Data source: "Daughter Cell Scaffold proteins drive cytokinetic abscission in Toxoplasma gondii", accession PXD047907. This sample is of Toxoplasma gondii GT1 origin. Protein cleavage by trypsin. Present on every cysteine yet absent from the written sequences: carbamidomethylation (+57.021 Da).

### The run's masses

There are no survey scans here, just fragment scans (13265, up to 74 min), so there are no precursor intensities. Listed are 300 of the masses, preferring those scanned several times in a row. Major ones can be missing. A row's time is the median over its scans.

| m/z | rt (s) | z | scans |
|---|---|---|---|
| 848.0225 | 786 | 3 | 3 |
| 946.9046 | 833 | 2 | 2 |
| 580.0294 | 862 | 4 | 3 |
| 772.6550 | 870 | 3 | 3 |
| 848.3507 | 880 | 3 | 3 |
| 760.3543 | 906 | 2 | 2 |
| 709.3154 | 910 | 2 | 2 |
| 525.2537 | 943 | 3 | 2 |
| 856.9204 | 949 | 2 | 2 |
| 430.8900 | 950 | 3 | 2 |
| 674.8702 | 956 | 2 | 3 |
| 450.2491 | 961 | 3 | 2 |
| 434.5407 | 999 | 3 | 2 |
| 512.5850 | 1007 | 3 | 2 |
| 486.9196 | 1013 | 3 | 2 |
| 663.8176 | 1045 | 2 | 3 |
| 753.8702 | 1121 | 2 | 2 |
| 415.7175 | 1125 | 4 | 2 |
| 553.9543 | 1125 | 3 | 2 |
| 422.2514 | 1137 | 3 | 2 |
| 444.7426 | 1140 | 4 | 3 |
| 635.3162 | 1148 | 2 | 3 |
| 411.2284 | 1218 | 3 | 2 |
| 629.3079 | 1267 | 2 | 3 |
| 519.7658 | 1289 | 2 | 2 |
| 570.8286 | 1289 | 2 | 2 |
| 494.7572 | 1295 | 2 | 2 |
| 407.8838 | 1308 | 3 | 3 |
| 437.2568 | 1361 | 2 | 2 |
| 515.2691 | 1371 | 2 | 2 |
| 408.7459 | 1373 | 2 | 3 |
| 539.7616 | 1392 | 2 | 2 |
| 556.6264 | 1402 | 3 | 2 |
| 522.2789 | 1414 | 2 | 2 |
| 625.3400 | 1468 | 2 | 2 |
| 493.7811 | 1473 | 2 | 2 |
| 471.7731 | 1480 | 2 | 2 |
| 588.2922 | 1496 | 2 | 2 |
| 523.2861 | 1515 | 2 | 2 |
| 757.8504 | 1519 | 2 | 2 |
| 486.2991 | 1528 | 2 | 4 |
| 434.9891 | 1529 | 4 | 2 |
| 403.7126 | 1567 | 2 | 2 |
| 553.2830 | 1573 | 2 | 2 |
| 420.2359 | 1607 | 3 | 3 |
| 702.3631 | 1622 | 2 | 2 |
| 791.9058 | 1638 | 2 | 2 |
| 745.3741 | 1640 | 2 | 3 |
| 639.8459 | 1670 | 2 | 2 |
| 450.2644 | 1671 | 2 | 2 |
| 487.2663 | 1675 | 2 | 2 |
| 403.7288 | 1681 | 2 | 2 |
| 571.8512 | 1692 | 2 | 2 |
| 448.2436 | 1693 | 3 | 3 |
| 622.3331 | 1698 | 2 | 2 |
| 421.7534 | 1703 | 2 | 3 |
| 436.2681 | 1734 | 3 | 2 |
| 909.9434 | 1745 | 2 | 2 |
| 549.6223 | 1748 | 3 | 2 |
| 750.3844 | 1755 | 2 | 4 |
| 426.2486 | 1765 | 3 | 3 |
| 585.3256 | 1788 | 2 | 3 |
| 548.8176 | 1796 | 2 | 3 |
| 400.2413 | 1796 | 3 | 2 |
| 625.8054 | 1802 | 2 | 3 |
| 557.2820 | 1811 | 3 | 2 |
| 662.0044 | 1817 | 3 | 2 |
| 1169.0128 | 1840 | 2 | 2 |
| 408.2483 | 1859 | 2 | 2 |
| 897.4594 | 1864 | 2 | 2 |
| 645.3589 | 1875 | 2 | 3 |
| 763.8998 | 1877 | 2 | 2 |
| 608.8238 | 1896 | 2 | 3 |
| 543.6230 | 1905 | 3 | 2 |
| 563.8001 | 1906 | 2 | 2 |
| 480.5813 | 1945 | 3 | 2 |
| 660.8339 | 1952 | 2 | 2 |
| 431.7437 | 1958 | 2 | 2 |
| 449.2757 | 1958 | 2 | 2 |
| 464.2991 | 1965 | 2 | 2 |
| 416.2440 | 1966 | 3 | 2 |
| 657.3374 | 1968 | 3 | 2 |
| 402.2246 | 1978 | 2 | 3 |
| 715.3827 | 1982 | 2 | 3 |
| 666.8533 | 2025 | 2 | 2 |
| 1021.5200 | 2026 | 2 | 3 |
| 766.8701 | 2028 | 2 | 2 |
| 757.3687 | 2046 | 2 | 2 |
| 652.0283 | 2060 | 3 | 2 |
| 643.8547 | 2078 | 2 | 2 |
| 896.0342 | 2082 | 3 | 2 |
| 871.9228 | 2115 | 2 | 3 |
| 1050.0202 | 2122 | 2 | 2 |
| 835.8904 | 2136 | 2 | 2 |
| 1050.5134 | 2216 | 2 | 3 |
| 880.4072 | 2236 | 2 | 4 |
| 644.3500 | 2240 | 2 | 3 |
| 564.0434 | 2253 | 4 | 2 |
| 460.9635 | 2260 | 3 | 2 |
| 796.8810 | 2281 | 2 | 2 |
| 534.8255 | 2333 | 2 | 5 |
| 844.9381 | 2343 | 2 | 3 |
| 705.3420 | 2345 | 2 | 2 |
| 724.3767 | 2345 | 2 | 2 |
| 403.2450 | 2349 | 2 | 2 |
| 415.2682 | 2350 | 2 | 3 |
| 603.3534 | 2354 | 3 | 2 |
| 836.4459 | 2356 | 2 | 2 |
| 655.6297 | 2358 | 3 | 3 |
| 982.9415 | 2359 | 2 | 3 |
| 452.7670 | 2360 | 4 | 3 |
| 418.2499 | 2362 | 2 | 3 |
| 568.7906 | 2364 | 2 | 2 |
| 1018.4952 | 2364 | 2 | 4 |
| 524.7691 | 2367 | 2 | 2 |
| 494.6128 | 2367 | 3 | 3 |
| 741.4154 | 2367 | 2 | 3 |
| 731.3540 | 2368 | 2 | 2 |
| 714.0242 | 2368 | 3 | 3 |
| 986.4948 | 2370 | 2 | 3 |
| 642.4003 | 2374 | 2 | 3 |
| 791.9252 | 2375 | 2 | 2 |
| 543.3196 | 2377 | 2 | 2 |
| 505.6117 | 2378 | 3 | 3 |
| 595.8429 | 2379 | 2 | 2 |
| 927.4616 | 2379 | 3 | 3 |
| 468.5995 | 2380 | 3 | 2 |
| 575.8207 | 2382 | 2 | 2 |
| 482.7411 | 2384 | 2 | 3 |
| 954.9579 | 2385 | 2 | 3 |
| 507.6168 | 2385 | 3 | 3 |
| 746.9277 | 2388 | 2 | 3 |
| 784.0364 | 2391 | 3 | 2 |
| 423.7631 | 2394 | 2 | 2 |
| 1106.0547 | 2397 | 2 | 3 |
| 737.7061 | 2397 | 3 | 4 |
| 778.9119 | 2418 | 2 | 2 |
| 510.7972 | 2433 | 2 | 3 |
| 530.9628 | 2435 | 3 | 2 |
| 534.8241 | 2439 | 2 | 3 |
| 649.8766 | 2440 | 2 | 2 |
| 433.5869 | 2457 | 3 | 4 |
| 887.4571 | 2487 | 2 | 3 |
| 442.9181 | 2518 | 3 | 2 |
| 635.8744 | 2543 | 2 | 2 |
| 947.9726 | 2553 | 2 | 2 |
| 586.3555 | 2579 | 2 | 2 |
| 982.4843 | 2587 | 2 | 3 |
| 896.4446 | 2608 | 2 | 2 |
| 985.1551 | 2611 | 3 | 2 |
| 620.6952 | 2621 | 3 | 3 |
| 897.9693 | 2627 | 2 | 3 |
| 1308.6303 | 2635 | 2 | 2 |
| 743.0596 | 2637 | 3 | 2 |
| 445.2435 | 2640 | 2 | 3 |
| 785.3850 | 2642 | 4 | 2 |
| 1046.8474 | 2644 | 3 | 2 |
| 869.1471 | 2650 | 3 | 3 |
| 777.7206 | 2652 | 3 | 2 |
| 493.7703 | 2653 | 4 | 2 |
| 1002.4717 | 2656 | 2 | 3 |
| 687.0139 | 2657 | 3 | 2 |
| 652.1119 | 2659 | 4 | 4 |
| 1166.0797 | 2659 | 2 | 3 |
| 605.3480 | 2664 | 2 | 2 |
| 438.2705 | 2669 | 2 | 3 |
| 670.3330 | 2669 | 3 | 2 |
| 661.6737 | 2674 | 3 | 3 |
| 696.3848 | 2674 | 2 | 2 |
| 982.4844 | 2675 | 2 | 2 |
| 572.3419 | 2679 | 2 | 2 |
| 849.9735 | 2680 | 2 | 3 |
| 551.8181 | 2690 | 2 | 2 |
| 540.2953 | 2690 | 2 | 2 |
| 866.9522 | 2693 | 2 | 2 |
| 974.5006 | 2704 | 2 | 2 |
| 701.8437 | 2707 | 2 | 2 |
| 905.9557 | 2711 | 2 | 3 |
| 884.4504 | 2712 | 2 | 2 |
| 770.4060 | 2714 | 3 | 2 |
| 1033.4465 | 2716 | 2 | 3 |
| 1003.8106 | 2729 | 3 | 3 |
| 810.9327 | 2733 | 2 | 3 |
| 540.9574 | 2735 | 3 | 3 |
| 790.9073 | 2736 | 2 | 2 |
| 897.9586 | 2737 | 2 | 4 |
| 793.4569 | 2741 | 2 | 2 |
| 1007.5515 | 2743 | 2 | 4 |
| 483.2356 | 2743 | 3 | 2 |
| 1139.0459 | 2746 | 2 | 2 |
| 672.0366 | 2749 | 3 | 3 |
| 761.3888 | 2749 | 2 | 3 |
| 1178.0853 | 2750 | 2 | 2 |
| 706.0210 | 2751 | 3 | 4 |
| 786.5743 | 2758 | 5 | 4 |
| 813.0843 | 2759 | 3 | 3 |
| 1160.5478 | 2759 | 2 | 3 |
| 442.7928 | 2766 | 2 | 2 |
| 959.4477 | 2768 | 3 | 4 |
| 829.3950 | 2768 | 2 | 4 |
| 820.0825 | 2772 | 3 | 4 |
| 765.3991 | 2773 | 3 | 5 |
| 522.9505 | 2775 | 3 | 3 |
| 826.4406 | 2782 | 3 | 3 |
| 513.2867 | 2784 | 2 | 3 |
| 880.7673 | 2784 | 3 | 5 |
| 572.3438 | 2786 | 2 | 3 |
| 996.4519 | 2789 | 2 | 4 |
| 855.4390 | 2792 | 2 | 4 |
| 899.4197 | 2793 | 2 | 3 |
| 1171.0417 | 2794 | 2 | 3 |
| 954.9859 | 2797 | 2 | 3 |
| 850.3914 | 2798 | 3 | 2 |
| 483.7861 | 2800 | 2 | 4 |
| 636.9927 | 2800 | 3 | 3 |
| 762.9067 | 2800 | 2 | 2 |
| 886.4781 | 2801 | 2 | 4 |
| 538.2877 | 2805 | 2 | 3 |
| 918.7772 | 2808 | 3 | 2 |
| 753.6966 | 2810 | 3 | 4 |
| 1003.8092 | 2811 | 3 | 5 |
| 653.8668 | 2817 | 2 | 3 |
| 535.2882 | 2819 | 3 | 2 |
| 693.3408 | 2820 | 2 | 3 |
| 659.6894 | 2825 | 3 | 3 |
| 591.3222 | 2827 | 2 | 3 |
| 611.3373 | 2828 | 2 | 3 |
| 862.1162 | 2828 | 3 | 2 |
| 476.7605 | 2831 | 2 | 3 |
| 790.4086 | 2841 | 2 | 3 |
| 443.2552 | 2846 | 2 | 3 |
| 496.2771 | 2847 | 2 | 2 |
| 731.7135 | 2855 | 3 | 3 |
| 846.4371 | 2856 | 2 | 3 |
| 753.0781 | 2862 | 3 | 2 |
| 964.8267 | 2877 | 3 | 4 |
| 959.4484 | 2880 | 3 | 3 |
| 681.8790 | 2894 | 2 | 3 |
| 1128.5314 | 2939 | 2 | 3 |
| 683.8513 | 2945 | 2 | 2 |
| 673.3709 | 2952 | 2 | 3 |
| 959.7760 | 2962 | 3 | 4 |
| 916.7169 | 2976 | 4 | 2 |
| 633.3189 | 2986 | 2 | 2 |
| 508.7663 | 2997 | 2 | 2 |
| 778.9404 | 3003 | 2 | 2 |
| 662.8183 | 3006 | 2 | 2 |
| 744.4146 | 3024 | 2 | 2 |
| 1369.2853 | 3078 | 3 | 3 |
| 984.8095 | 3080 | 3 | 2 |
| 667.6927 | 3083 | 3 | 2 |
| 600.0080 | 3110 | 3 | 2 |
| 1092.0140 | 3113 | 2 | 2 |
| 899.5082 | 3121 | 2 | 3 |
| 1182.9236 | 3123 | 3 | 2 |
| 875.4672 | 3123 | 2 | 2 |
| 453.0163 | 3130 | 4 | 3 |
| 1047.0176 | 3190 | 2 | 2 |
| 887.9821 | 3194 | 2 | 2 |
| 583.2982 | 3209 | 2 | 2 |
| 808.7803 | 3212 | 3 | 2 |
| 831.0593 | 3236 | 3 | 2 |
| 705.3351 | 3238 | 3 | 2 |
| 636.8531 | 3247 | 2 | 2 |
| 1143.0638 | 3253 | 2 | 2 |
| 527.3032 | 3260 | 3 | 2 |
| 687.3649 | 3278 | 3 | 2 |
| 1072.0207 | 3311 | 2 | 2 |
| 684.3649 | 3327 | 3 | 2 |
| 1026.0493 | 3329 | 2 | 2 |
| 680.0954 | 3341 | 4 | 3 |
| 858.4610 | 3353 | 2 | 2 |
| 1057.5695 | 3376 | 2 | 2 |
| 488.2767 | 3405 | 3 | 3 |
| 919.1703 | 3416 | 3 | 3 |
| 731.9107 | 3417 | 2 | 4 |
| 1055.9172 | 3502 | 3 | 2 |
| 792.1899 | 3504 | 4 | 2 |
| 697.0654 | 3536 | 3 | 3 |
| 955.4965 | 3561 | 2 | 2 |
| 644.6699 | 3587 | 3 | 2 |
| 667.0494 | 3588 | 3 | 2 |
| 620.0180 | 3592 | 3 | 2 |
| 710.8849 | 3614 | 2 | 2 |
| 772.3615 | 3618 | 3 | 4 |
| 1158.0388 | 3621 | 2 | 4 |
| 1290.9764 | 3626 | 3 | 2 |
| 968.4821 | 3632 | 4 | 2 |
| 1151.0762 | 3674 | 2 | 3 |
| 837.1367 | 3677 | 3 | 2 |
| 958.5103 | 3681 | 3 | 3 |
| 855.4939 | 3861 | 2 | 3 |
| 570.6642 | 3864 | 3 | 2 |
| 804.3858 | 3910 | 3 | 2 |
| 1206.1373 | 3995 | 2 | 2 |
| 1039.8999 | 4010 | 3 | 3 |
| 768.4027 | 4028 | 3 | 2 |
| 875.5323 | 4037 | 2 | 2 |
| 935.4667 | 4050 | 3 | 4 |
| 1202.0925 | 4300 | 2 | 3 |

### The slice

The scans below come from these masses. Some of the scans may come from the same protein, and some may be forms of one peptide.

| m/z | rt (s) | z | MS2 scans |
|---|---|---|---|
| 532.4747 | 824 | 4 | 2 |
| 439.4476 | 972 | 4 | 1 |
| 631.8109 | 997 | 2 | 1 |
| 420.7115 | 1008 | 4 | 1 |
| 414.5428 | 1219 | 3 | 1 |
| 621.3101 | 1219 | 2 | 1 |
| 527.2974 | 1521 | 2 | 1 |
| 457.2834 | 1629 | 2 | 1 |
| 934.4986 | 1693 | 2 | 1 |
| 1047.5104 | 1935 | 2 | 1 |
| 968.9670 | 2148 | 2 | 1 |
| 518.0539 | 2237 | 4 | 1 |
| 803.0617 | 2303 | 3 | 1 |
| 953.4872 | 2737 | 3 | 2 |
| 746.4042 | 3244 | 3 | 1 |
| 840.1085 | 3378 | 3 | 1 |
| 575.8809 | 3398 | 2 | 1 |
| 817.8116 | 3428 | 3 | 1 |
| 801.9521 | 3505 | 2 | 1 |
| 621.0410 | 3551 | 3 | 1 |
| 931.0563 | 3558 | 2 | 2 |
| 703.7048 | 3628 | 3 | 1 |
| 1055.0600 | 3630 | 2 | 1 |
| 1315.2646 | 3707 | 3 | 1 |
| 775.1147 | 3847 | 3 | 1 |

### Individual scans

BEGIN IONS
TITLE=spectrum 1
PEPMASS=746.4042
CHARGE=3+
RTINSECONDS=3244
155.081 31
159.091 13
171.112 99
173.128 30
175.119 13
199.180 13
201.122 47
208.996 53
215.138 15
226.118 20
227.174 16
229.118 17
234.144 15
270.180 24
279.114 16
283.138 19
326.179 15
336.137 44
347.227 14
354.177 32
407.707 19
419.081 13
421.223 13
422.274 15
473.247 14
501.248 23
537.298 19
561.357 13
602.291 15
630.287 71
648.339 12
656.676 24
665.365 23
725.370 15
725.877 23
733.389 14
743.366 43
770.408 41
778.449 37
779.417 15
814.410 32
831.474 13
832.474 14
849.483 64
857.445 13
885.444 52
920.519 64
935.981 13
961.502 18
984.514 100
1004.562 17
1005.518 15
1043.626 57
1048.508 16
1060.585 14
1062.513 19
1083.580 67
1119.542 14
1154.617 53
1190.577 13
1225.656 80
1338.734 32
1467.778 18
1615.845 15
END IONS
Call: AVVPGAGAFEIAAYAALQDFKK, high
Source protein: Putative TCP-1 chaperonin (TGGT1_318410, A0A125YLR7)
What each peak is: 422.274 y3 +FKK, 537.298 y4 +D, 665.365 y5 +Q, 778.449 y6 +L, 849.483 y7 +A, 920.519 y8 +A, 1225.656 y11 +AAY, 1338.734 y12 +I, 1467.778 y13 +E, 935.981 y18²⁺, 984.514 y19²⁺ +P, 656.676 y19³⁺, 171.112 b2 +AV, 270.180 b3 +V, 770.408 b9, 1083.580 b12 +EIA, 1154.617 b13 +A, 648.339 y5-NH3, 831.474 y7-H2O, 725.877 y13-NH3²⁺, 155.081 internal PG, 226.118 internal PGA, 283.138 internal PGAG, 354.177 internal PGAGA, 501.248 internal PGAGAF

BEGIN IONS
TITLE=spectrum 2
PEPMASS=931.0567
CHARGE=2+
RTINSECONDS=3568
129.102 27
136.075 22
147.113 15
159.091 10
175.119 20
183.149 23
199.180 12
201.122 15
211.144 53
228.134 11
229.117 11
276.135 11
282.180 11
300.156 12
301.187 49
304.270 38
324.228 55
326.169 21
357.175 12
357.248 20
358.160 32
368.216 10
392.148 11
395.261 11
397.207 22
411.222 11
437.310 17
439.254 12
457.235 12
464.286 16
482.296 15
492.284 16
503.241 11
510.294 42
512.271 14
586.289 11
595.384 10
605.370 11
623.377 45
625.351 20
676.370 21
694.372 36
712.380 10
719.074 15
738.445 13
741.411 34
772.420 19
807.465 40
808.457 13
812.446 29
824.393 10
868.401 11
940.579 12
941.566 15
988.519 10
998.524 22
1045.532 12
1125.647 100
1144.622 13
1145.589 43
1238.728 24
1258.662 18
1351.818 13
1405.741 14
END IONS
Call: ADLPLIIPVESVLSIPGK, fairly high
Source protein: Elongation factor Tu (TGGT1_262380, A0A125YIN4)
What each peak is: 147.113 y1 +K, 301.187 y3 +PG, 1125.647 y11, 1238.728 y12 +I, 1351.818 y13 +I, 300.156 b3 +ADL, 397.207 b4 +P, 510.294 b5 +L, 623.377 b6 +I, 129.102 y1-H2O, 492.284 b5-H2O, 605.370 b6-H2O, 482.296 a5, 595.384 a6, 324.228 internal LPL, 326.169 internal DLP, 437.310 internal LPLI, 439.254 internal DLPL, 512.271 internal PVESV, 625.351 internal PVESVL

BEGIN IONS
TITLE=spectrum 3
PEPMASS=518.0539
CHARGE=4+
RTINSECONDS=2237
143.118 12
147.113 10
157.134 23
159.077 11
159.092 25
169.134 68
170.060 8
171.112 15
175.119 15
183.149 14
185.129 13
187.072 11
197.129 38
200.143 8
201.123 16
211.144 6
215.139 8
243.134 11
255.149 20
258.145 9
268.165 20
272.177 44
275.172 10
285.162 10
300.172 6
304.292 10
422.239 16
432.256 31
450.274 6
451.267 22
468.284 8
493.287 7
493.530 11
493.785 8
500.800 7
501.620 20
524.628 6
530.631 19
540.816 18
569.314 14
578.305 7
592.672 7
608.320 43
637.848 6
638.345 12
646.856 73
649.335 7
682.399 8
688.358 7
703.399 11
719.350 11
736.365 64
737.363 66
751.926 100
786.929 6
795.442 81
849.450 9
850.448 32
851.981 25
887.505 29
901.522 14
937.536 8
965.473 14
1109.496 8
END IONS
Call: VPVALSPLPDRELLHSVAR, high
Source protein: Putative TCP-1 chaperonin (TGGT1_318410, A0A125YLR7)
What each peak is: 175.119 y1 +R, 432.256 y4 +SVA, 569.314 y5 +H, 285.162 y5²⁺, 682.399 y6 +L, 540.816 y9²⁺ +REL, 646.856 y11²⁺ +PD, 703.399 y12²⁺ +L, 751.926 y13²⁺ +P, 501.620 y13³⁺, 795.442 y14²⁺ +S, 530.631 y14³⁺, 851.981 y15²⁺ +L, 887.505 y16²⁺ +A, 493.287 y18⁴⁺ +PV, 197.129 b2 +VP, 638.345 y11-NH3²⁺, 786.929 y14-NH3²⁺, 169.134 a2, 143.118 internal VA-CO, 157.134 internal AL-CO, 171.112 internal VA, 183.149 internal PL-CO, 185.129 internal AL, 201.123 internal LS, 211.144 internal PL, 215.139 internal EL-CO, 243.134 internal EL, 258.145 internal SVA, 268.165 internal PVA, 451.267 internal LLHS, 468.284 internal PVALS
Probable second peptide in the scan: ADIEWFQK (2+), giving 147.113 y1, 187.072 b2, 275.172 y2, 422.239 y3, 608.320 y4, 737.363 y5, 850.448 y6, 965.473 y7

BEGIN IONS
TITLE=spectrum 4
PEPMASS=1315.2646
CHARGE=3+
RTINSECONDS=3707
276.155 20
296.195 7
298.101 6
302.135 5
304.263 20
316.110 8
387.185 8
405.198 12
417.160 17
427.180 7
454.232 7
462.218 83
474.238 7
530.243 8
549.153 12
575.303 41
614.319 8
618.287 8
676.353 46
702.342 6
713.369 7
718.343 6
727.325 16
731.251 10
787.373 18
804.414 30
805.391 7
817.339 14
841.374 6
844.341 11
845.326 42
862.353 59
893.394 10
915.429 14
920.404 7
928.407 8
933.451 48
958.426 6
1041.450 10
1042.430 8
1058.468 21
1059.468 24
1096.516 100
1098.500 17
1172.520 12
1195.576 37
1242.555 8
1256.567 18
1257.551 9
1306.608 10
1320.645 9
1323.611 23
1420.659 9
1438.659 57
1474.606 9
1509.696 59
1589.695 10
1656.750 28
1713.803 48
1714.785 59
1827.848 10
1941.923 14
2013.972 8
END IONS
Call: LSLCCGGNPVNSVDDLTEADLGFADQVYEQTLGEEK, high
Source protein: Putative TCP-1 chaperonin (TGGT1_318410, A0A125YLR7)
What each peak is: 276.155 y2 +EK, 405.198 y3 +E, 462.218 y4 +G, 575.303 y5 +L, 676.353 y6 +T, 804.414 y7 +Q, 933.451 y8 +E, 1096.516 y9 +Y, 1195.576 y10 +V, 1438.659 y12 +DQ, 1509.696 y13 +A, 1656.750 y14 +F, 1713.803 y15 +G, 1941.923 y17 +DL, 474.238 b4, 862.353 b8, 1058.468 b10 +PV, 1172.520 b11 +N, 387.185 y3-H2O, 787.373 y7-NH3, 915.429 y8-H2O, 1306.608 y11-NH3, 1420.659 y12-H2O, 296.195 b3-H2O, 844.341 b8-H2O, 845.326 b8-NH3, 1041.450 b10-NH3, 302.135 internal SVD, 417.160 internal SVDD, 1059.468 b10 iso1

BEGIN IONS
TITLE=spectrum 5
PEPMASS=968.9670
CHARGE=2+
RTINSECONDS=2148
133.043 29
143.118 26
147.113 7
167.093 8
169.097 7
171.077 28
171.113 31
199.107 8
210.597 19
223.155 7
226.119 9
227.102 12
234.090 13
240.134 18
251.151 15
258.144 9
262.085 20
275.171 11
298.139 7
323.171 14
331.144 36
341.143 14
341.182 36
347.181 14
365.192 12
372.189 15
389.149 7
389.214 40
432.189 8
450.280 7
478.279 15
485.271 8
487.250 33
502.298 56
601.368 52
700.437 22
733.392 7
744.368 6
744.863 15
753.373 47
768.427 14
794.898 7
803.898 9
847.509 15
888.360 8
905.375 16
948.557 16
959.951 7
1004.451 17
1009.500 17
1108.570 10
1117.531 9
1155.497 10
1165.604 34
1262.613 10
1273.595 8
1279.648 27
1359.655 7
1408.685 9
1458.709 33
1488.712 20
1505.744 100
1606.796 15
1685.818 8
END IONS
Call: AVCTPENGCTFVVLNQK, high
Source protein: Putative TCP-1 chaperonin (TGGT1_318410, A0A125YLR7)
What each peak is: 147.113 y1 +K, 275.171 y2 +Q, 389.214 y3 +N, 502.298 y4 +L, 601.368 y5 +V, 700.437 y6 +V, 847.509 y7 +F, 948.557 y8 +T, 1108.570 y9 +C, 1165.604 y10 +G, 1279.648 y11 +N, 1408.685 y12 +E, 1505.744 y13 +P, 753.373 y13²⁺, 1606.796 y14 +T, 803.898 y14²⁺, 171.113 b2 +AV, 331.144 b3 +C, 432.189 b4 +T, 258.144 y2-NH3, 372.189 y3-NH3, 485.271 y4-NH3, 1262.613 y11-NH3, 1488.712 y13-NH3, 744.368 y13-H2O²⁺, 744.863 y13-NH3²⁺, 794.898 y14-H2O²⁺, 143.118 a2, 959.951 prec-H2O²⁺, 199.107 internal TP, 227.102 internal PE, 234.090 internal CT-CO, 262.085 internal CT, 341.143 internal PEN, 133.043 C(cam) immonium

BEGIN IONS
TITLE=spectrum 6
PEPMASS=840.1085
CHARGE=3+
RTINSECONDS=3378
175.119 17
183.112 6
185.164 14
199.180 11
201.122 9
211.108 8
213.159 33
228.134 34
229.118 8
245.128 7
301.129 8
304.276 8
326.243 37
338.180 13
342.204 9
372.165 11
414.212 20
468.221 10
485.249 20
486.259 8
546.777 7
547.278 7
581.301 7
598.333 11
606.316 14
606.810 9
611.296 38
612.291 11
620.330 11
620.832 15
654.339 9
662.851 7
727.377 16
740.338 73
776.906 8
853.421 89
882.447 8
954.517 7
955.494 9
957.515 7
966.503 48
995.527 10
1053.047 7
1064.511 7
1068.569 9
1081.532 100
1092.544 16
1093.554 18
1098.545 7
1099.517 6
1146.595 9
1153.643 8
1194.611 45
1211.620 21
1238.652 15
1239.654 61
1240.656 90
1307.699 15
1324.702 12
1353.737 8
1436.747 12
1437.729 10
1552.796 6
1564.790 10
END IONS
Call: INWALNNKQELIDIIECIYR, high
Source protein: Putative splicing factor DIM1 (TGGT1_270140, A0A125YPH1)
What each peak is: 175.119 y1 +R, 338.180 y2 +Y, 611.296 y4 +CI, 740.338 y5 +E, 853.421 y6 +I, 966.503 y7 +I, 1081.532 y8 +D, 1194.611 y9 +I, 1307.699 y10 +L, 1436.747 y11 +E, 1564.790 y12 +Q, 1053.047 y17²⁺, 228.134 b2 +IN, 414.212 b3 +W, 485.249 b4 +A, 598.333 b5 +L, 954.517 b8 +NNK, 1211.620 b10 +QE, 606.316 b10²⁺, 1324.702 b11 +L, 662.851 b11²⁺, 1552.796 b13 +ID, 776.906 b13²⁺, 1064.511 y8-NH3, 211.108 b2-NH3, 468.221 b4-NH3, 581.301 b5-NH3, 654.339 b11-NH3²⁺, 201.122 internal ID-CO, 229.118 internal ID, 301.129 internal NW, 342.204 internal LID, 372.165 internal NWA

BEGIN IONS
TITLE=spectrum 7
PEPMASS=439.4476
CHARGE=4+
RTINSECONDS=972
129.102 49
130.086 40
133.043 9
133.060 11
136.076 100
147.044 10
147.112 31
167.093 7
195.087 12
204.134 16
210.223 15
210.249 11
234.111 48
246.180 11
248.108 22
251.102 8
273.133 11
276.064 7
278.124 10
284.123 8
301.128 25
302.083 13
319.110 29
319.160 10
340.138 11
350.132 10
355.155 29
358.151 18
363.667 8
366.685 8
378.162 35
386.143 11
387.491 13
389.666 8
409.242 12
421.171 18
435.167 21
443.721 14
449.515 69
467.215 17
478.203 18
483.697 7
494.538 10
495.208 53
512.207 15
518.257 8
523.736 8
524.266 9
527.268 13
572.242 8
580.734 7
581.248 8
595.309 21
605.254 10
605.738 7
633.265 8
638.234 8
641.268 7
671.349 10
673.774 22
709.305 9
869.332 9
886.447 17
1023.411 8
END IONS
Call: HYGHVDCPGHADYVK, high
Source protein: Elongation factor Tu (TGGT1_262380, A0A125YIN4)
What each peak is: 147.112 y1 +K, 246.180 y2 +V, 409.242 y3 +Y, 524.266 y4 +D, 595.309 y5 +A, 366.685 y6²⁺ +H, 886.447 y8 +PG, 443.721 y8²⁺, 523.736 y9²⁺ +C, 581.248 y10²⁺ +D, 301.128 b2 +HY, 358.151 b3 +G, 495.208 b4 +H, 248.108 b4²⁺, 709.305 b6 +VD, 355.155 b6²⁺, 869.332 b7 +C, 435.167 b7²⁺, 483.697 b8²⁺ +P, 1023.411 b9 +G, 512.207 b9²⁺, 580.734 b10²⁺ +H, 387.491 b10³⁺, 673.774 b12²⁺ +AD, 449.515 b12³⁺, 129.102 y1-H2O, 130.086 y1-NH3, 572.242 y10-H2O²⁺, 340.138 b3-H2O, 273.133 a2, 467.215 a4, 167.093 internal GH-CO, 195.087 internal GH, 276.064 internal DC, 350.132 internal ADY, 378.162 internal DYV, 478.203 internal PGHAD, 641.268 internal PGHADY, 133.043 C(cam) immonium, 136.076 Y immonium

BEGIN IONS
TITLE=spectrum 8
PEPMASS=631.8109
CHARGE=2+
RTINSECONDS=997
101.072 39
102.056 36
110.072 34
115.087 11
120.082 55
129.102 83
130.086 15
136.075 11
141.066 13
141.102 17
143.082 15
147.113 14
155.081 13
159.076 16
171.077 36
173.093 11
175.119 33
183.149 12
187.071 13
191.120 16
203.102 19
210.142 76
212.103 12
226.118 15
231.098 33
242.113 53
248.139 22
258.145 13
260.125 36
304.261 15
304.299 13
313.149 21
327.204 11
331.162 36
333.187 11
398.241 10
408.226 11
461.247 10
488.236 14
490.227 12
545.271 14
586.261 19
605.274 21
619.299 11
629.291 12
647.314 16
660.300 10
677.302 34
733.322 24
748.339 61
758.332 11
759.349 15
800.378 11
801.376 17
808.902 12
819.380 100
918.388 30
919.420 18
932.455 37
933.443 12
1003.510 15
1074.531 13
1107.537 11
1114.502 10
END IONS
Call: STAALAANCNAAK, high
Source protein: Putative TCP-1 chaperonin (TGGT1_318410, A0A125YLR7)
What each peak is: 147.113 y1 +K, 677.302 y6, 748.339 y7 +A, 819.380 y8 +A, 932.455 y9 +L, 1003.510 y10 +A, 1074.531 y11 +A, 260.125 b3 +STA, 331.162 b4 +A, 129.102 y1-H2O, 130.086 y1-NH3, 171.077 b2-H2O, 242.113 b3-H2O, 313.149 b4-H2O, 327.204 internal AALA

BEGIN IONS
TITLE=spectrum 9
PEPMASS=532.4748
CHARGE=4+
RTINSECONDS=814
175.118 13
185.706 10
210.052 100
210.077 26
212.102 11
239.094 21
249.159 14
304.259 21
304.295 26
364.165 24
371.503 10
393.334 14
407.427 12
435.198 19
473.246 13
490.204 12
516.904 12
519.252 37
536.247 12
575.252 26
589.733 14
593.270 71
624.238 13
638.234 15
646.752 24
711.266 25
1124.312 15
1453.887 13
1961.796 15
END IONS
Call: CGVHHYHGDN(deam)NELGTACGK, low; or CGVHHYHGDNN(deam)ELGTACGK, very low
Source protein: Ribosomal protein RPL30 (TGGT1_232230, A0A125YGX8), if the peptide is right
What each peak is under the best match: 364.165 y3 +CGK, 435.198 y4 +A, 536.247 y5 +T, 593.270 y6 +G, 589.733 b10²⁺, 646.752 b11²⁺ +N, 711.266 b12²⁺ +E, 575.252 y6-H2O, 638.234 b11-NH3²⁺

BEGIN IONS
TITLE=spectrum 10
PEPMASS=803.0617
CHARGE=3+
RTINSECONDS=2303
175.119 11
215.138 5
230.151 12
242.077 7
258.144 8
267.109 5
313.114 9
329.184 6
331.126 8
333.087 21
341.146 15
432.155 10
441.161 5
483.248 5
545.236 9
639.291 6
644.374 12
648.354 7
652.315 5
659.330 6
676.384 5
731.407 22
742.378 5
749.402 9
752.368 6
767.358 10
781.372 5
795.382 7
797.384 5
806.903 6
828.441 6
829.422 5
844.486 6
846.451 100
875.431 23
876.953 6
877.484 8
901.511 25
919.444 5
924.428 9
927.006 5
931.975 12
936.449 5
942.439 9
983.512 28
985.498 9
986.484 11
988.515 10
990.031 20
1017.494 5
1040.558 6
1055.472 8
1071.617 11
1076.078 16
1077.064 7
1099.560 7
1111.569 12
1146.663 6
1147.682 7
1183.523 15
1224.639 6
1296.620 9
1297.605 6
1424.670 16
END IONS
Call: DGCVLLHEMQIQHPTASMIAR, high
Source protein: Putative TCP-1 chaperonin (TGGT1_318410, A0A125YLR7)
What each peak is: 175.119 y1 +R, 648.354 y6, 749.402 y7 +T, 846.451 y8 +P, 983.512 y9 +H, 1111.569 y10 +Q, 742.378 y13²⁺ +MQI, 806.903 y14²⁺ +E, 875.431 y15²⁺ +H, 931.975 y16²⁺ +L, 988.515 y17²⁺ +L, 333.087 b3 +DGC, 432.155 b4 +V, 545.236 b5 +L, 795.382 b7 +LH, 924.428 b8 +E, 1055.472 b9 +M, 1183.523 b10 +Q, 1296.620 b11 +I, 1424.670 b12 +Q, 781.372 b13²⁺ +H, 828.441 y8-H2O, 829.422 y8-NH3, 483.248 y9-H2O²⁺, 797.384 prec-NH3³⁺, 267.109 internal HE

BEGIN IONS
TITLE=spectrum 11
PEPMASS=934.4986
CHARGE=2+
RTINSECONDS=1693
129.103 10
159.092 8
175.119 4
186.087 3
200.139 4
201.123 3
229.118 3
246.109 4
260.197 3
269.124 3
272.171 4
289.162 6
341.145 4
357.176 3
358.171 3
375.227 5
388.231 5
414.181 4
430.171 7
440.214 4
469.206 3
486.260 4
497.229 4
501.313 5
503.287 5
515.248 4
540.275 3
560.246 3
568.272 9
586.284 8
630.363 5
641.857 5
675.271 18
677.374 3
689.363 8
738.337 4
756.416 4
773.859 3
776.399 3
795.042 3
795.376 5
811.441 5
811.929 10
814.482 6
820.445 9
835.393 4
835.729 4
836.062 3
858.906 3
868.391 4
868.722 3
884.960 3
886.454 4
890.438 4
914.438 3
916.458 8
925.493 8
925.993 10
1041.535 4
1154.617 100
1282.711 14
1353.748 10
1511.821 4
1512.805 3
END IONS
Call: VEQGTAKPNEAIEIVGGR, high
Source protein: Elongation factor Tu (TGGT1_262380, A0A125YIN4)
What each peak is: 175.119 y1 +R, 289.162 y3 +GG, 388.231 y4 +V, 501.313 y5 +I, 630.363 y6 +E, 814.482 y8 +AI, 1154.617 y11 +PNE, 1282.711 y12 +K, 641.857 y12²⁺, 1353.748 y13 +A, 677.374 y13²⁺, 1511.821 y15 +GT, 756.416 y15²⁺, 820.445 y16²⁺ +Q, 884.960 y17²⁺ +E, 229.118 b2 +VE, 357.176 b3 +Q, 515.248 b5 +GT, 586.284 b6 +A, 811.441 b8 +KP, 811.929 y16-NH3²⁺, 497.229 b5-H2O, 568.272 b6-H2O, 201.123 a2, 925.493 prec-H2O²⁺, 925.993 prec-NH3²⁺, 186.087 internal QG, 200.139 internal AK, 341.145 internal PNE, 358.171 internal QGTA

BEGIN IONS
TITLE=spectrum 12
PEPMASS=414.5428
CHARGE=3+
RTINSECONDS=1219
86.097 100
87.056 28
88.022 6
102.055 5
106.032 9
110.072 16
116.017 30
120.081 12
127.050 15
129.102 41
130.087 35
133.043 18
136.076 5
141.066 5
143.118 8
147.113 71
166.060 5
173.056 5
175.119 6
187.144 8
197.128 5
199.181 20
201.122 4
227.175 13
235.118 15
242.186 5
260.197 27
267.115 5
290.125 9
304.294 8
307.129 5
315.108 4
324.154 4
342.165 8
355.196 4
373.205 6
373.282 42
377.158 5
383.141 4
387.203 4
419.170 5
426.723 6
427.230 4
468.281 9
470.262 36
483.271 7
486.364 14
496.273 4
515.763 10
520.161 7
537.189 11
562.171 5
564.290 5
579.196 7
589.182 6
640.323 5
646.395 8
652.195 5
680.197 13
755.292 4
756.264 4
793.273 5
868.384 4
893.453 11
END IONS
Call: NPHSCCILIK, high
Source protein: Putative TCP-1 chaperonin (TGGT1_318410, A0A125YLR7)
What each peak is: 147.113 y1 +K, 260.197 y2 +I, 373.282 y3 +L, 187.144 y3²⁺, 486.364 y4 +I, 646.395 y5 +C, 893.453 y7 +SC, 515.763 y8²⁺ +H, 564.290 y9²⁺ +P, 756.264 b6, 129.102 y1-H2O, 130.087 y1-NH3, 242.186 y2-H2O, 419.170 b4-NH3, 579.196 b5-NH3, 87.056 a1, 199.181 internal IL-CO, 227.175 internal IL, 235.118 internal PH, 387.203 internal CIL, 755.292 internal PHSCCI, 86.097 L/I immonium, 110.072 H immonium, 133.043 C(cam) immonium

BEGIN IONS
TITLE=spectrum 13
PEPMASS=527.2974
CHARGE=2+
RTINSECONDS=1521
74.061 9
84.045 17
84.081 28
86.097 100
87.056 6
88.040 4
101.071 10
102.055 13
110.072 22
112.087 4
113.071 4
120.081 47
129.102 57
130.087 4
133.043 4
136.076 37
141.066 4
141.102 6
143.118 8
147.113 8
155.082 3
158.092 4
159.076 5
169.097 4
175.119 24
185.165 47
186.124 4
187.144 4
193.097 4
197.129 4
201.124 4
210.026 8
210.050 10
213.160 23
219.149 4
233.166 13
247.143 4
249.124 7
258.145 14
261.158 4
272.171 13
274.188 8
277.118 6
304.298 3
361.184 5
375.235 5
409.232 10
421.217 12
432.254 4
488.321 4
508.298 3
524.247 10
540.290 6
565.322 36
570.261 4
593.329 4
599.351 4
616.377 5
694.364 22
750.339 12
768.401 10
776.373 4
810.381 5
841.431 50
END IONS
Call: LVFEGVHPR, high
Source protein: Putative TCP-1 chaperonin (TGGT1_318410, A0A125YLR7)
What each peak is: 175.119 y1 +R, 272.171 y2 +P, 409.232 y3 +H, 508.298 y4 +V, 565.322 y5 +G, 694.364 y6 +E, 841.431 y7 +F, 421.217 y7²⁺, 213.160 b2 +LV, 158.092 y1-NH3, 185.165 a2, 219.149 internal VF-CO, 247.143 internal VF, 249.124 internal FE-CO, 277.118 internal FE, 84.045 E-H2O immonium, 86.097 L/I immonium, 102.055 E immonium, 110.072 H immonium, 112.087 R-NH3 immonium, 120.081 F immonium

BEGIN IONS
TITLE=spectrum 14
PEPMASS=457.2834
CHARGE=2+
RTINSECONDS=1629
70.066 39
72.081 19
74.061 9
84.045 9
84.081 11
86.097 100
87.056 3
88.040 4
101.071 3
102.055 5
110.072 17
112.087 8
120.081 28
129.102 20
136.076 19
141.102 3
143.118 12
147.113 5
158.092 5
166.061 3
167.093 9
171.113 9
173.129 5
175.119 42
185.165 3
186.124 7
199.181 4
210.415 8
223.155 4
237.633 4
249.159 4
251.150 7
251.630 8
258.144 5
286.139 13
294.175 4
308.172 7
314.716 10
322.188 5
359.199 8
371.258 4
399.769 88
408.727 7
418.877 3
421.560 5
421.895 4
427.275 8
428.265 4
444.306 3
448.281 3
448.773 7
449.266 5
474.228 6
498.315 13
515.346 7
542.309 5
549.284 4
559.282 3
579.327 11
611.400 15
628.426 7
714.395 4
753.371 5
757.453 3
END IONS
Call: DGILALRR, high
Source protein: Putative TCP-1 chaperonin (TGGT1_318410, A0A125YLR7)
What each peak is: 175.119 y1 +R, 444.306 y3 +LR, 515.346 y4 +A, 628.426 y5 +L, 314.716 y5²⁺, 371.258 y6²⁺ +I, 399.769 y7²⁺ +G, 286.139 b3 +DGI, 158.092 y1-NH3, 427.275 y3-NH3, 498.315 y4-NH3, 611.400 y5-NH3, 88.040 a1, 258.144 a3, 448.281 prec-H2O²⁺, 448.773 prec-NH3²⁺, 143.118 internal GI-CO, 171.113 internal GI, 86.097 L/I immonium, 112.087 R-NH3 immonium

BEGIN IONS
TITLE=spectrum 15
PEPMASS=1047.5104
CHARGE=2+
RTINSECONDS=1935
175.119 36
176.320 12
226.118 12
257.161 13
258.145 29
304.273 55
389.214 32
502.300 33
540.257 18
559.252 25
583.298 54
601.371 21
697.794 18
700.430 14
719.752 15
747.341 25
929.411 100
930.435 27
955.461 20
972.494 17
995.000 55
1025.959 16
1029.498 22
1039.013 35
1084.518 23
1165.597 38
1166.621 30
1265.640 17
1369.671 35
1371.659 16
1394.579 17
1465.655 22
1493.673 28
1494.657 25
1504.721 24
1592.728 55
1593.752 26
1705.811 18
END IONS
Relative to scan 5, this peptide measures about 157.09 Da heavier. Shared peaks include that scan's y3, y4, y5, y6 and y10.
Call: RAVCTPEN(deam)GCTFVVLNQK, fairly high
Source protein: Putative TCP-1 chaperonin (TGGT1_318410, A0A125YLR7)
What each peak is: 389.214 y3 +NQK, 502.300 y4 +L, 601.371 y5 +V, 700.430 y6 +V, 1165.597 y10, 583.298 y10²⁺, 929.411 b8, 1394.579 b12, 697.794 b12²⁺, 1493.673 b13 +V, 747.341 b13²⁺, 1592.728 b14 +V, 1705.811 b15 +L, 257.161 y2-H2O, 258.145 y2-NH3, 1465.655 a13, 1039.013 prec-NH3²⁺

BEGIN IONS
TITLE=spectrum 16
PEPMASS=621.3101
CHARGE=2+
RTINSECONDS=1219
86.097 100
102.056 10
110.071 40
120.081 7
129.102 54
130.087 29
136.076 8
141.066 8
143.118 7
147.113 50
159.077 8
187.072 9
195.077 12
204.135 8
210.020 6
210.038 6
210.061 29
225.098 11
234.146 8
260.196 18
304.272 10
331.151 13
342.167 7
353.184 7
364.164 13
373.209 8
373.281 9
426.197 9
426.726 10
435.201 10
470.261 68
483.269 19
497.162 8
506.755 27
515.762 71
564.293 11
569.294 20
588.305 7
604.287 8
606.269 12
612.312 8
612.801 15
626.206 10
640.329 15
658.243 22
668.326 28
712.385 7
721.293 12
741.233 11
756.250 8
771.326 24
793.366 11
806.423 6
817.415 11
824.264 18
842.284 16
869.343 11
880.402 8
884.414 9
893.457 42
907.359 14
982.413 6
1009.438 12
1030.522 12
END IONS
The same neutral mass as scan 12, in a different charge state and at about the same time. Shared peaks include scan 12's b6, y1, y2, y3, y7, y8²⁺ and y9²⁺.
Call: NPHSCCILIK, high
Source protein: Putative TCP-1 chaperonin (TGGT1_318410, A0A125YLR7)
What each peak is: 147.113 y1 +K, 260.196 y2 +I, 373.281 y3 +L, 806.423 y6 +CCI, 893.457 y7 +S, 1030.522 y8 +H, 515.762 y8²⁺, 564.293 y9²⁺ +P, 756.250 b6, 869.343 b7 +I, 982.413 b8 +L, 129.102 y1-H2O, 130.087 y1-NH3, 506.755 y8-H2O²⁺, 195.077 b2-NH3, 331.151 b3-H2O, 612.312 prec-H2O²⁺, 612.801 prec-NH3²⁺, 225.098 internal HS, 86.097 L/I immonium, 110.071 H immonium

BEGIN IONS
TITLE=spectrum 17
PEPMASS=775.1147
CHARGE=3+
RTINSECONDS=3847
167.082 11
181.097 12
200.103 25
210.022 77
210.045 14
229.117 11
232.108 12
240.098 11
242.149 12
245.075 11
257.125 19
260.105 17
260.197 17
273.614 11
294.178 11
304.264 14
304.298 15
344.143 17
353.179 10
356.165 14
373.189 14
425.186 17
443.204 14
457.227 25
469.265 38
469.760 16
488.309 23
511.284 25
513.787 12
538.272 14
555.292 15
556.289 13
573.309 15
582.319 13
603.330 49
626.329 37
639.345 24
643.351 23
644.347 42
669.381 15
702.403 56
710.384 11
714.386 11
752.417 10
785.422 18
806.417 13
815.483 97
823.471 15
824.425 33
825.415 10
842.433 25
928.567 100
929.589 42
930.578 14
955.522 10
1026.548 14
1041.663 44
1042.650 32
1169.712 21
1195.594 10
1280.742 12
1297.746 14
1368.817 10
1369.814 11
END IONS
Call: QMLSIAPTLAQQLLLVDEVLK, high
Source protein: Putative TCP-1 chaperonin (TGGT1_318410, A0A125YLR7)
What each peak is: 260.197 y2 +LK, 488.309 y4 +EV, 603.330 y5 +D, 702.403 y6 +V, 815.483 y7 +L, 928.567 y8 +L, 1041.663 y9 +L, 1169.712 y10 +Q, 1368.817 y12 +AQ, 260.105 b2 +QM, 373.189 b3 +L, 573.309 b5 +SI, 644.347 b6 +A, 842.433 b8 +PT, 955.522 b9 +L, 1026.548 b10 +A, 1280.742 y11-NH3, 356.165 b3-NH3, 443.204 b4-NH3, 555.292 b5-H2O, 556.289 b5-NH3, 626.329 b6-H2O, 824.425 b8-H2O, 825.415 b8-NH3, 232.108 a2, 200.103 internal AQ, 229.117 internal EV, 242.149 internal QL, 245.075 internal DE, 257.125 internal QQ, 344.143 internal VDE, 457.227 internal LVDE, 511.284 internal PTLAQ, 639.345 internal PTLAQQ, 1369.814 y12 iso1

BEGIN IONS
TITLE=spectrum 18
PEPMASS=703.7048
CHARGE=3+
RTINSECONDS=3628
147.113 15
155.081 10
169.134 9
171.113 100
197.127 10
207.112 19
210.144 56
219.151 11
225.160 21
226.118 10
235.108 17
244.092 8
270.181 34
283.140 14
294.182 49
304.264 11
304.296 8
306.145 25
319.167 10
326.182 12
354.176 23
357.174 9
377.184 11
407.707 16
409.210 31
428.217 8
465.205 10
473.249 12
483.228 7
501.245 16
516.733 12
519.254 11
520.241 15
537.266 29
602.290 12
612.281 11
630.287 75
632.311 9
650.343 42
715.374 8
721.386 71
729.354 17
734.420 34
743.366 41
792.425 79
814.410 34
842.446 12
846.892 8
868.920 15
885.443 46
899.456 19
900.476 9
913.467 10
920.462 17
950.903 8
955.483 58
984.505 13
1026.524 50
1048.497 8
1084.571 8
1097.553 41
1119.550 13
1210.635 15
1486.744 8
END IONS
Against scan 1, this peptide measures about 128.10 Da lighter. The peaks in common include that scan's b2 and b3. Shifted by that mass: scan 1's y3 to 294.182 (y2 here), y4 to 409.210 (y3 here), y5 to 537.266 (y4 here), y6 to 650.343 (y5 here), y7 to 721.386 (y6 here).
Call: AVVPGAGAFEIAAYAALQDFK, high
Source protein: Putative TCP-1 chaperonin (TGGT1_318410, A0A125YLR7)
What each peak is: 147.113 y1 +K, 294.182 y2 +F, 409.210 y3 +D, 537.266 y4 +Q, 650.343 y5 +L, 721.386 y6 +A, 792.425 y7 +A, 955.483 y8 +Y, 1026.524 y9 +A, 1097.553 y10 +A, 1210.635 y11 +I, 1486.744 y13 +FE, 920.462 y18²⁺, 171.113 b2 +AV, 270.181 b3 +V, 899.456 b10, 519.254 y4-H2O, 520.241 y4-NH3, 155.081 internal PG, 169.134 internal VP-CO, 197.127 internal VP, 207.112 internal AY-CO, 226.118 internal PGA, 235.108 internal AY, 244.092 internal QD, 283.140 internal PGAG, 306.145 internal AAY, 354.176 internal PGAGA, 357.174 internal LQD, 377.184 internal AAYA, 501.245 internal PGAGAF

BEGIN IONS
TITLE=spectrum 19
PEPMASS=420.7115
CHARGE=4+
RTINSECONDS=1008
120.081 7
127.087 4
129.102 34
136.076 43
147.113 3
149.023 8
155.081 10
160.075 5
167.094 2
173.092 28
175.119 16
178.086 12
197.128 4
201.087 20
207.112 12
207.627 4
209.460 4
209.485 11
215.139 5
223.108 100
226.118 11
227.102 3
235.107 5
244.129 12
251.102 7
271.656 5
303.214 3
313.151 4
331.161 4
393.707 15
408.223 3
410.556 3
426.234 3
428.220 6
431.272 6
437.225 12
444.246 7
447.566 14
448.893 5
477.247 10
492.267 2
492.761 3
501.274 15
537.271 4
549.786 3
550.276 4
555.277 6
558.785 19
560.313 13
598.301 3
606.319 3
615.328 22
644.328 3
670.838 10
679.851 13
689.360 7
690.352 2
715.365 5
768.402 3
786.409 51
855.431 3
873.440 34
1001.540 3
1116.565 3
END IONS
Call: SYAEIDKSPEEQKR, high
Source protein: Elongation factor Tu (TGGT1_262380, A0A125YIN4)
What each peak is: 175.119 y1 +R, 303.214 y2 +K, 431.272 y3 +Q, 560.313 y4 +E, 689.360 y5 +E, 786.409 y6 +P, 393.707 y6²⁺, 873.440 y7 +S, 437.225 y7²⁺, 1001.540 y8 +K, 501.274 y8²⁺, 1116.565 y9 +D, 558.785 y9²⁺, 615.328 y10²⁺ +I, 410.556 y10³⁺, 679.851 y11²⁺ +E, 715.365 y12²⁺ +A, 477.247 y12³⁺, 251.102 b2 +SY, 207.627 y3-NH3²⁺, 271.656 y4-H2O²⁺, 768.402 y6-H2O, 855.431 y7-H2O, 428.220 y7-H2O²⁺, 492.267 y8-H2O²⁺, 492.761 y8-NH3²⁺, 549.786 y9-H2O²⁺, 550.276 y9-NH3²⁺, 606.319 y10-H2O²⁺, 670.838 y11-H2O²⁺, 223.108 a2, 173.092 internal AE-CO, 201.087 internal AE, 207.112 internal YA-CO, 227.102 internal PE, 235.107 internal YA, 244.129 internal DK, 313.151 internal DKS-H2O, 331.161 internal DKS, 444.246 internal IDKS, 136.076 Y immonium

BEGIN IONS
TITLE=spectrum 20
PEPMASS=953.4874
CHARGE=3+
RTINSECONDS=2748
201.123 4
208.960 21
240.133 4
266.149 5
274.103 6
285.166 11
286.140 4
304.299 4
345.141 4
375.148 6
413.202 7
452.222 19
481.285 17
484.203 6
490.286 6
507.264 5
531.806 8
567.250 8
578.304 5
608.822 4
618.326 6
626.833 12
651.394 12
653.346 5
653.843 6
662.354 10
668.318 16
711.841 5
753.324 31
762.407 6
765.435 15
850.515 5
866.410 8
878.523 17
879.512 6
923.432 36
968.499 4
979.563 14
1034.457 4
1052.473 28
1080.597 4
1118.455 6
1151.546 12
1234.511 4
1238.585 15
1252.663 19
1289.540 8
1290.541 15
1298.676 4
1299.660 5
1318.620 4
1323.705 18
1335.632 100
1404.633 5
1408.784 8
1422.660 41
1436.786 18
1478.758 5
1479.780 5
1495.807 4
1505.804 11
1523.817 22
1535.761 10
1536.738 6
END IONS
Call: RQPVGLNLTTGDALSPSVEGIWDNYR, high
Source protein: Putative TCP-1 chaperonin (TGGT1_318410, A0A125YLR7)
What each peak is: 452.222 y3 +NYR, 567.250 y4 +D, 753.324 y5 +W, 866.410 y6 +I, 923.432 y7 +G, 1052.473 y8 +E, 1151.546 y9 +V, 1238.585 y10 +S, 1335.632 y11 +P, 668.318 y11²⁺, 1422.660 y12 +S, 711.841 y12²⁺, 1535.761 y13 +L, 285.166 b2 +RQ, 481.285 b4 +PV, 651.394 b6 +GL, 765.435 b7 +N, 878.523 b8 +L, 979.563 b9 +T, 490.286 b9²⁺, 1080.597 b10 +T, 1252.663 b12 +GD, 626.833 b12²⁺, 1323.705 b13 +A, 662.354 b13²⁺, 1436.786 b14 +L, 1523.817 b15 +S, 762.407 b15²⁺, 968.499 b19²⁺, 1034.457 y8-H2O, 1318.620 y11-NH3, 1404.633 y12-H2O, 531.806 b10-H2O²⁺, 618.326 b12-NH3²⁺, 653.346 b13-H2O²⁺, 653.843 b13-NH3²⁺, 1505.804 b15-H2O, 1408.784 a14, 201.123 internal LS, 274.103 internal TGD, 286.140 internal VEG, 345.141 internal TGDA, 375.148 internal TTGD, 413.202 internal PSVE

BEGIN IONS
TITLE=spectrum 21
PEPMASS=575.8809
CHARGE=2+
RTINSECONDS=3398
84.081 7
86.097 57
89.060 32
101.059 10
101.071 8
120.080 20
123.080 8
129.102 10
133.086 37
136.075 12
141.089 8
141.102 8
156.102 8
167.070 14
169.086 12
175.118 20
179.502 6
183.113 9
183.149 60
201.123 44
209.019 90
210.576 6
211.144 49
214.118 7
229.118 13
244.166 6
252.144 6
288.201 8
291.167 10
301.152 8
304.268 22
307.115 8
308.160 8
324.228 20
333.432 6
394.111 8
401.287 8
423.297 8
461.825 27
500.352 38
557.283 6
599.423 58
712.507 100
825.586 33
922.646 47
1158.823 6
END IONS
Call: EVPLLVVLLR, high
Source protein: Uncharacterized protein (TGGT1_287480, S7W3T8)
What each peak is: 175.118 y1 +R, 288.201 y2 +L, 401.287 y3 +L, 500.352 y4 +V, 599.423 y5 +V, 712.507 y6 +L, 825.586 y7 +L, 922.646 y8 +P, 461.825 y8²⁺, 229.118 b2 +EV, 308.160 b3-H2O, 201.123 a2, 183.149 internal PL-CO, 211.144 internal PL, 324.228 internal PLL, 423.297 internal VPLL, 86.097 L/I immonium

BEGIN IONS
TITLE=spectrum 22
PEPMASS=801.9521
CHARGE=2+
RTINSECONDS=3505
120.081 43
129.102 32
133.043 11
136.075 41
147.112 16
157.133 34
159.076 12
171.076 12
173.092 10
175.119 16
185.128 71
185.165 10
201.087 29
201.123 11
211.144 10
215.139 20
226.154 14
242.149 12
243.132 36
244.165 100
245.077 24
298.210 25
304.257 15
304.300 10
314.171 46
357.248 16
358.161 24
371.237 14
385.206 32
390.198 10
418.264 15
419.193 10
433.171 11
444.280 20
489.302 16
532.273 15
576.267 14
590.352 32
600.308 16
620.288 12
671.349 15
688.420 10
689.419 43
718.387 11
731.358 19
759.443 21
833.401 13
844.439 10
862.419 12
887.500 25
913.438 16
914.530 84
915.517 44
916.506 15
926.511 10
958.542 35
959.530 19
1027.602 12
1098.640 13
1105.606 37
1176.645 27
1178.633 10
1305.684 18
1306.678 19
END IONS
Call: LAIEAFAQAMLSIPK, high
Source protein: Putative TCP-1 chaperonin (TGGT1_318410, A0A125YLR7)
What each peak is: 147.112 y1 +K, 244.165 y2 +P, 357.248 y3 +I, 444.280 y4 +S, 759.443 y7 +AML, 887.500 y8 +Q, 958.542 y9 +A, 1105.606 y10 +F, 1176.645 y11 +A, 1305.684 y12 +E, 185.128 b2 +LA, 298.210 b3 +I, 129.102 y1-H2O, 226.154 y2-H2O, 157.133 a2, 314.171 internal AIE, 385.206 internal AIEA, 419.193 internal EAFA, 120.081 F immonium, 1306.678 y12 iso1

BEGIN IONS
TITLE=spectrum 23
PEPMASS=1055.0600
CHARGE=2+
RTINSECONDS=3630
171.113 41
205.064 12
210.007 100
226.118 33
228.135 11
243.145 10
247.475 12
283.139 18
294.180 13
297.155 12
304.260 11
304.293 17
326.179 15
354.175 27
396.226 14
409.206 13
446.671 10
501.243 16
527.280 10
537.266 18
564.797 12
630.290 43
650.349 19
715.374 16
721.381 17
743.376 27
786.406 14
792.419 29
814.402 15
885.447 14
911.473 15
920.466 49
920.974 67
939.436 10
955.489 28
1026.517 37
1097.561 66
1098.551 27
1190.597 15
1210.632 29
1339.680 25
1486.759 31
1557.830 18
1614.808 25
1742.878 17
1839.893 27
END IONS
The same neutral mass as scan 18, in a different charge state and at about the same time. Recurring here: that scan's y6, y7, y8, y9, y10, y11, y13 and y18²⁺.
Call: AVVPGAGAFEIAAYAALQDFK, high
Source protein: Putative TCP-1 chaperonin (TGGT1_318410, A0A125YLR7)
What each peak is: 294.180 y2 +FK, 409.206 y3 +D, 537.266 y4 +Q, 650.349 y5 +L, 721.381 y6 +A, 792.419 y7 +A, 955.489 y8 +Y, 1026.517 y9 +A, 1097.561 y10 +A, 1210.632 y11 +I, 1339.680 y12 +E, 1486.759 y13 +F, 1614.808 y15 +GA, 1742.878 y17 +GA, 1839.893 y18 +P, 920.466 y18²⁺, 171.113 b2 +AV, 911.473 y18-H2O²⁺, 226.118 internal PGA, 283.139 internal PGAG, 354.175 internal PGAGA, 501.243 internal PGAGAF, 920.974 y18²⁺ iso1

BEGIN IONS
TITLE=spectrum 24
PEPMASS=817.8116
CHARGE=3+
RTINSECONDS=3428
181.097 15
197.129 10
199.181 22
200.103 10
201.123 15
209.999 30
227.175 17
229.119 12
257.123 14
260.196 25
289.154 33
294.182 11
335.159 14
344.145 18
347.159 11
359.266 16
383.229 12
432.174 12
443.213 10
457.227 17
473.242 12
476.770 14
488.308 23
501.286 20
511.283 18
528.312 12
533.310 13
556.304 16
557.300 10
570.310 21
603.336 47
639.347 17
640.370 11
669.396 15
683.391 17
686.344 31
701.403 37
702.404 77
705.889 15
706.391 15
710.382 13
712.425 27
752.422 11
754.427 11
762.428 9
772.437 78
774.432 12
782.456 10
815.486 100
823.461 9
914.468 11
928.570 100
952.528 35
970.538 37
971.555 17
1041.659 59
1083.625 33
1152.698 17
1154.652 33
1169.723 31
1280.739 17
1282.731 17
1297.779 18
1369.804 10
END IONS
Against scan 17, this peptide measures about 128.09 Da heavier. Recurring here: scan 17's y2, y4, y5, y6, y7, y8, y9 and y10. Moved by the same mass: that scan's b3 to 501.286 (b4 here), b5 to 701.403 (b6 here), b6 to 772.437 (b7 here), b8 to 970.538 (b9 here), b9 to 1083.625 (b10 here).
Call: KQMLSIAPTLAQQLLLVDEVLK, high
Source protein: Putative TCP-1 chaperonin (TGGT1_318410, A0A125YLR7)
What each peak is: 260.196 y2 +LK, 359.266 y3 +V, 488.308 y4 +E, 603.336 y5 +D, 702.404 y6 +V, 815.486 y7 +L, 928.570 y8 +L, 1041.659 y9 +L, 1169.723 y10 +Q, 1297.779 y11 +Q, 501.286 b4, 701.403 b6 +SI, 772.437 b7 +A, 970.538 b9 +PT, 1083.625 b10 +L, 1154.652 b11 +A, 1282.731 b12 +Q, 705.889 b13²⁺ +Q, 762.428 b14²⁺ +L, 1152.698 y10-NH3, 1280.739 y11-NH3, 570.310 b5-H2O, 683.391 b6-H2O, 754.427 b7-H2O, 952.528 b9-H2O, 476.770 b9-H2O²⁺, 533.310 b10-H2O²⁺, 199.181 internal LL-CO, 200.103 internal AQ, 201.123 internal LS, 227.175 internal LL, 229.119 internal EV, 257.123 internal QQ, 344.145 internal VDE, 383.229 internal IAPT, 443.213 internal VDEV, 457.227 internal LVDE, 639.347 internal PTLAQQ, 706.391 b13²⁺ iso1

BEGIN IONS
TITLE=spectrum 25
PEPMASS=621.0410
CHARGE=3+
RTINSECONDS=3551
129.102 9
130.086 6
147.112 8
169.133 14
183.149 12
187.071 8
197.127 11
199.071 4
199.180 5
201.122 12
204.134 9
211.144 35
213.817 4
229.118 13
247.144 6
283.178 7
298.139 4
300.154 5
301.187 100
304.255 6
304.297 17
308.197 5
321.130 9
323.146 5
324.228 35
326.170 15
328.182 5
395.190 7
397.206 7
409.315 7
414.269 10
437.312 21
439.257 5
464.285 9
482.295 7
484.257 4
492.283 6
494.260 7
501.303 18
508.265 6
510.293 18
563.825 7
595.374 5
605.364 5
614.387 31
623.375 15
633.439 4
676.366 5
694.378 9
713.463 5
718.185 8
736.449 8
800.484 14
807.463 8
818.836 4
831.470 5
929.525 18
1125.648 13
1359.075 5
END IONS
The same neutral mass as scan 2, at another charge and at about the same time. Recurring here: that scan's b3, b4, b5, b6, y1, y3 and y11.
Call: ADLPLIIPVESVLSIPGK, high
Source protein: Elongation factor Tu (TGGT1_262380, A0A125YIN4)
What each peak is: 147.112 y1 +K, 204.134 y2 +G, 301.187 y3 +P, 414.269 y4 +I, 501.303 y5 +S, 614.387 y6 +L, 713.463 y7 +V, 800.484 y8 +S, 929.525 y9 +E, 1125.648 y11 +PV, 187.071 b2 +AD, 300.154 b3 +L, 397.206 b4 +P, 510.293 b5 +L, 623.375 b6 +I, 736.449 b7 +I, 129.102 y1-H2O, 130.086 y1-NH3, 283.178 y3-H2O, 492.283 b5-H2O, 605.364 b6-H2O, 482.295 a5, 169.133 internal PV-CO, 183.149 internal LP-CO, 197.127 internal PV, 201.122 internal LS, 211.144 internal LP, 229.118 internal DL, 324.228 internal LPL, 326.170 internal DLP, 437.312 internal LPLI, 439.257 internal DLPL

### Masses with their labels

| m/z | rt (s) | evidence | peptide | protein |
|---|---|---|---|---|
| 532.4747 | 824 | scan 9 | CGVHHYHGDN(deam)NELGTACGK (uncertain) | Ribosomal protein RPL30 (A0A125YGX8), if the peptide is right |
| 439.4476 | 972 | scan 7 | HYGHVDCPGHADYVK | Elongation factor Tu (A0A125YIN4) |
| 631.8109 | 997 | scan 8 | STAALAANCNAAK | Putative TCP-1 chaperonin (A0A125YLR7) |
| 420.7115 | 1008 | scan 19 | SYAEIDKSPEEQKR | Elongation factor Tu (A0A125YIN4) |
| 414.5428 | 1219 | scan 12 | NPHSCCILIK | Putative TCP-1 chaperonin (A0A125YLR7) |
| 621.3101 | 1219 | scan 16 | NPHSCCILIK | Putative TCP-1 chaperonin (A0A125YLR7) |
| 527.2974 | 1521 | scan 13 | LVFEGVHPR | Putative TCP-1 chaperonin (A0A125YLR7) |
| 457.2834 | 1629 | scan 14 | DGILALRR | Putative TCP-1 chaperonin (A0A125YLR7) |
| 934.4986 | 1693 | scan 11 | VEQGTAKPNEAIEIVGGR | Elongation factor Tu (A0A125YIN4) |
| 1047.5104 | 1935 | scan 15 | RAVCTPEN(deam)GCTFVVLNQK | Putative TCP-1 chaperonin (A0A125YLR7) |
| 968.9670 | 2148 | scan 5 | AVCTPENGCTFVVLNQK | Putative TCP-1 chaperonin (A0A125YLR7) |
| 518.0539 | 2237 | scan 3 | VPVALSPLPDRELLHSVAR | Putative TCP-1 chaperonin (A0A125YLR7) |
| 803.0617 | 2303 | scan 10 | DGCVLLHEMQIQHPTASMIAR | Putative TCP-1 chaperonin (A0A125YLR7) |
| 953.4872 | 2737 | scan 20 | RQPVGLNLTTGDALSPSVEGIWDNYR | Putative TCP-1 chaperonin (A0A125YLR7) |
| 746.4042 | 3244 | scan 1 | AVVPGAGAFEIAAYAALQDFKK | Putative TCP-1 chaperonin (A0A125YLR7) |
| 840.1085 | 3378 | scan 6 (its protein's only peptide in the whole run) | INWALNNKQELIDIIECIYR | Putative splicing factor DIM1 (A0A125YPH1) (rests on one peptide) |
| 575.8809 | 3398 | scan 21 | EVPLLVVLLR | Uncharacterized protein (S7W3T8) |
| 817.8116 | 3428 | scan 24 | KQMLSIAPTLAQQLLLVDEVLK | Putative TCP-1 chaperonin (A0A125YLR7) |
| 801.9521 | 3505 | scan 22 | LAIEAFAQAMLSIPK | Putative TCP-1 chaperonin (A0A125YLR7) |
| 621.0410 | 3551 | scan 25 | ADLPLIIPVESVLSIPGK | Elongation factor Tu (A0A125YIN4) |
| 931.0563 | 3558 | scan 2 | ADLPLIIPVESVLSIPGK | Elongation factor Tu (A0A125YIN4) |
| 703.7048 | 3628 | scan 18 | AVVPGAGAFEIAAYAALQDFK | Putative TCP-1 chaperonin (A0A125YLR7) |
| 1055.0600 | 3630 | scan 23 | AVVPGAGAFEIAAYAALQDFK | Putative TCP-1 chaperonin (A0A125YLR7) |
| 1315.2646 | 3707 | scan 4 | LSLCCGGNPVNSVDDLTEADLGFADQVYEQTLGEEK | Putative TCP-1 chaperonin (A0A125YLR7) |
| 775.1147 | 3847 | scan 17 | QMLSIAPTLAQQLLLVDEVLK | Putative TCP-1 chaperonin (A0A125YLR7) |

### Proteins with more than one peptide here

- Scans 1, 3, 4, 5, 8, 10, 12, 13, 14, 15, 16, 17, 18, 20, 22, 23 and 24: 15 peptides of Putative TCP-1 chaperonin (TGGT1_318410, A0A125YLR7). These scans cover residues 14-26, 57-77, 107-115, 137-155, 282-299, 312-319, 328-363, 372-381, 410-431, 439-453, 479-504 and 507-528 of its 537 residues.
- Scans 2, 7, 11, 19 and 25: 4 peptides of Elongation factor Tu (TGGT1_262380, A0A125YIN4). These scans cover residues 199-212, 229-243, 362-379 and 387-404 of its 552 residues.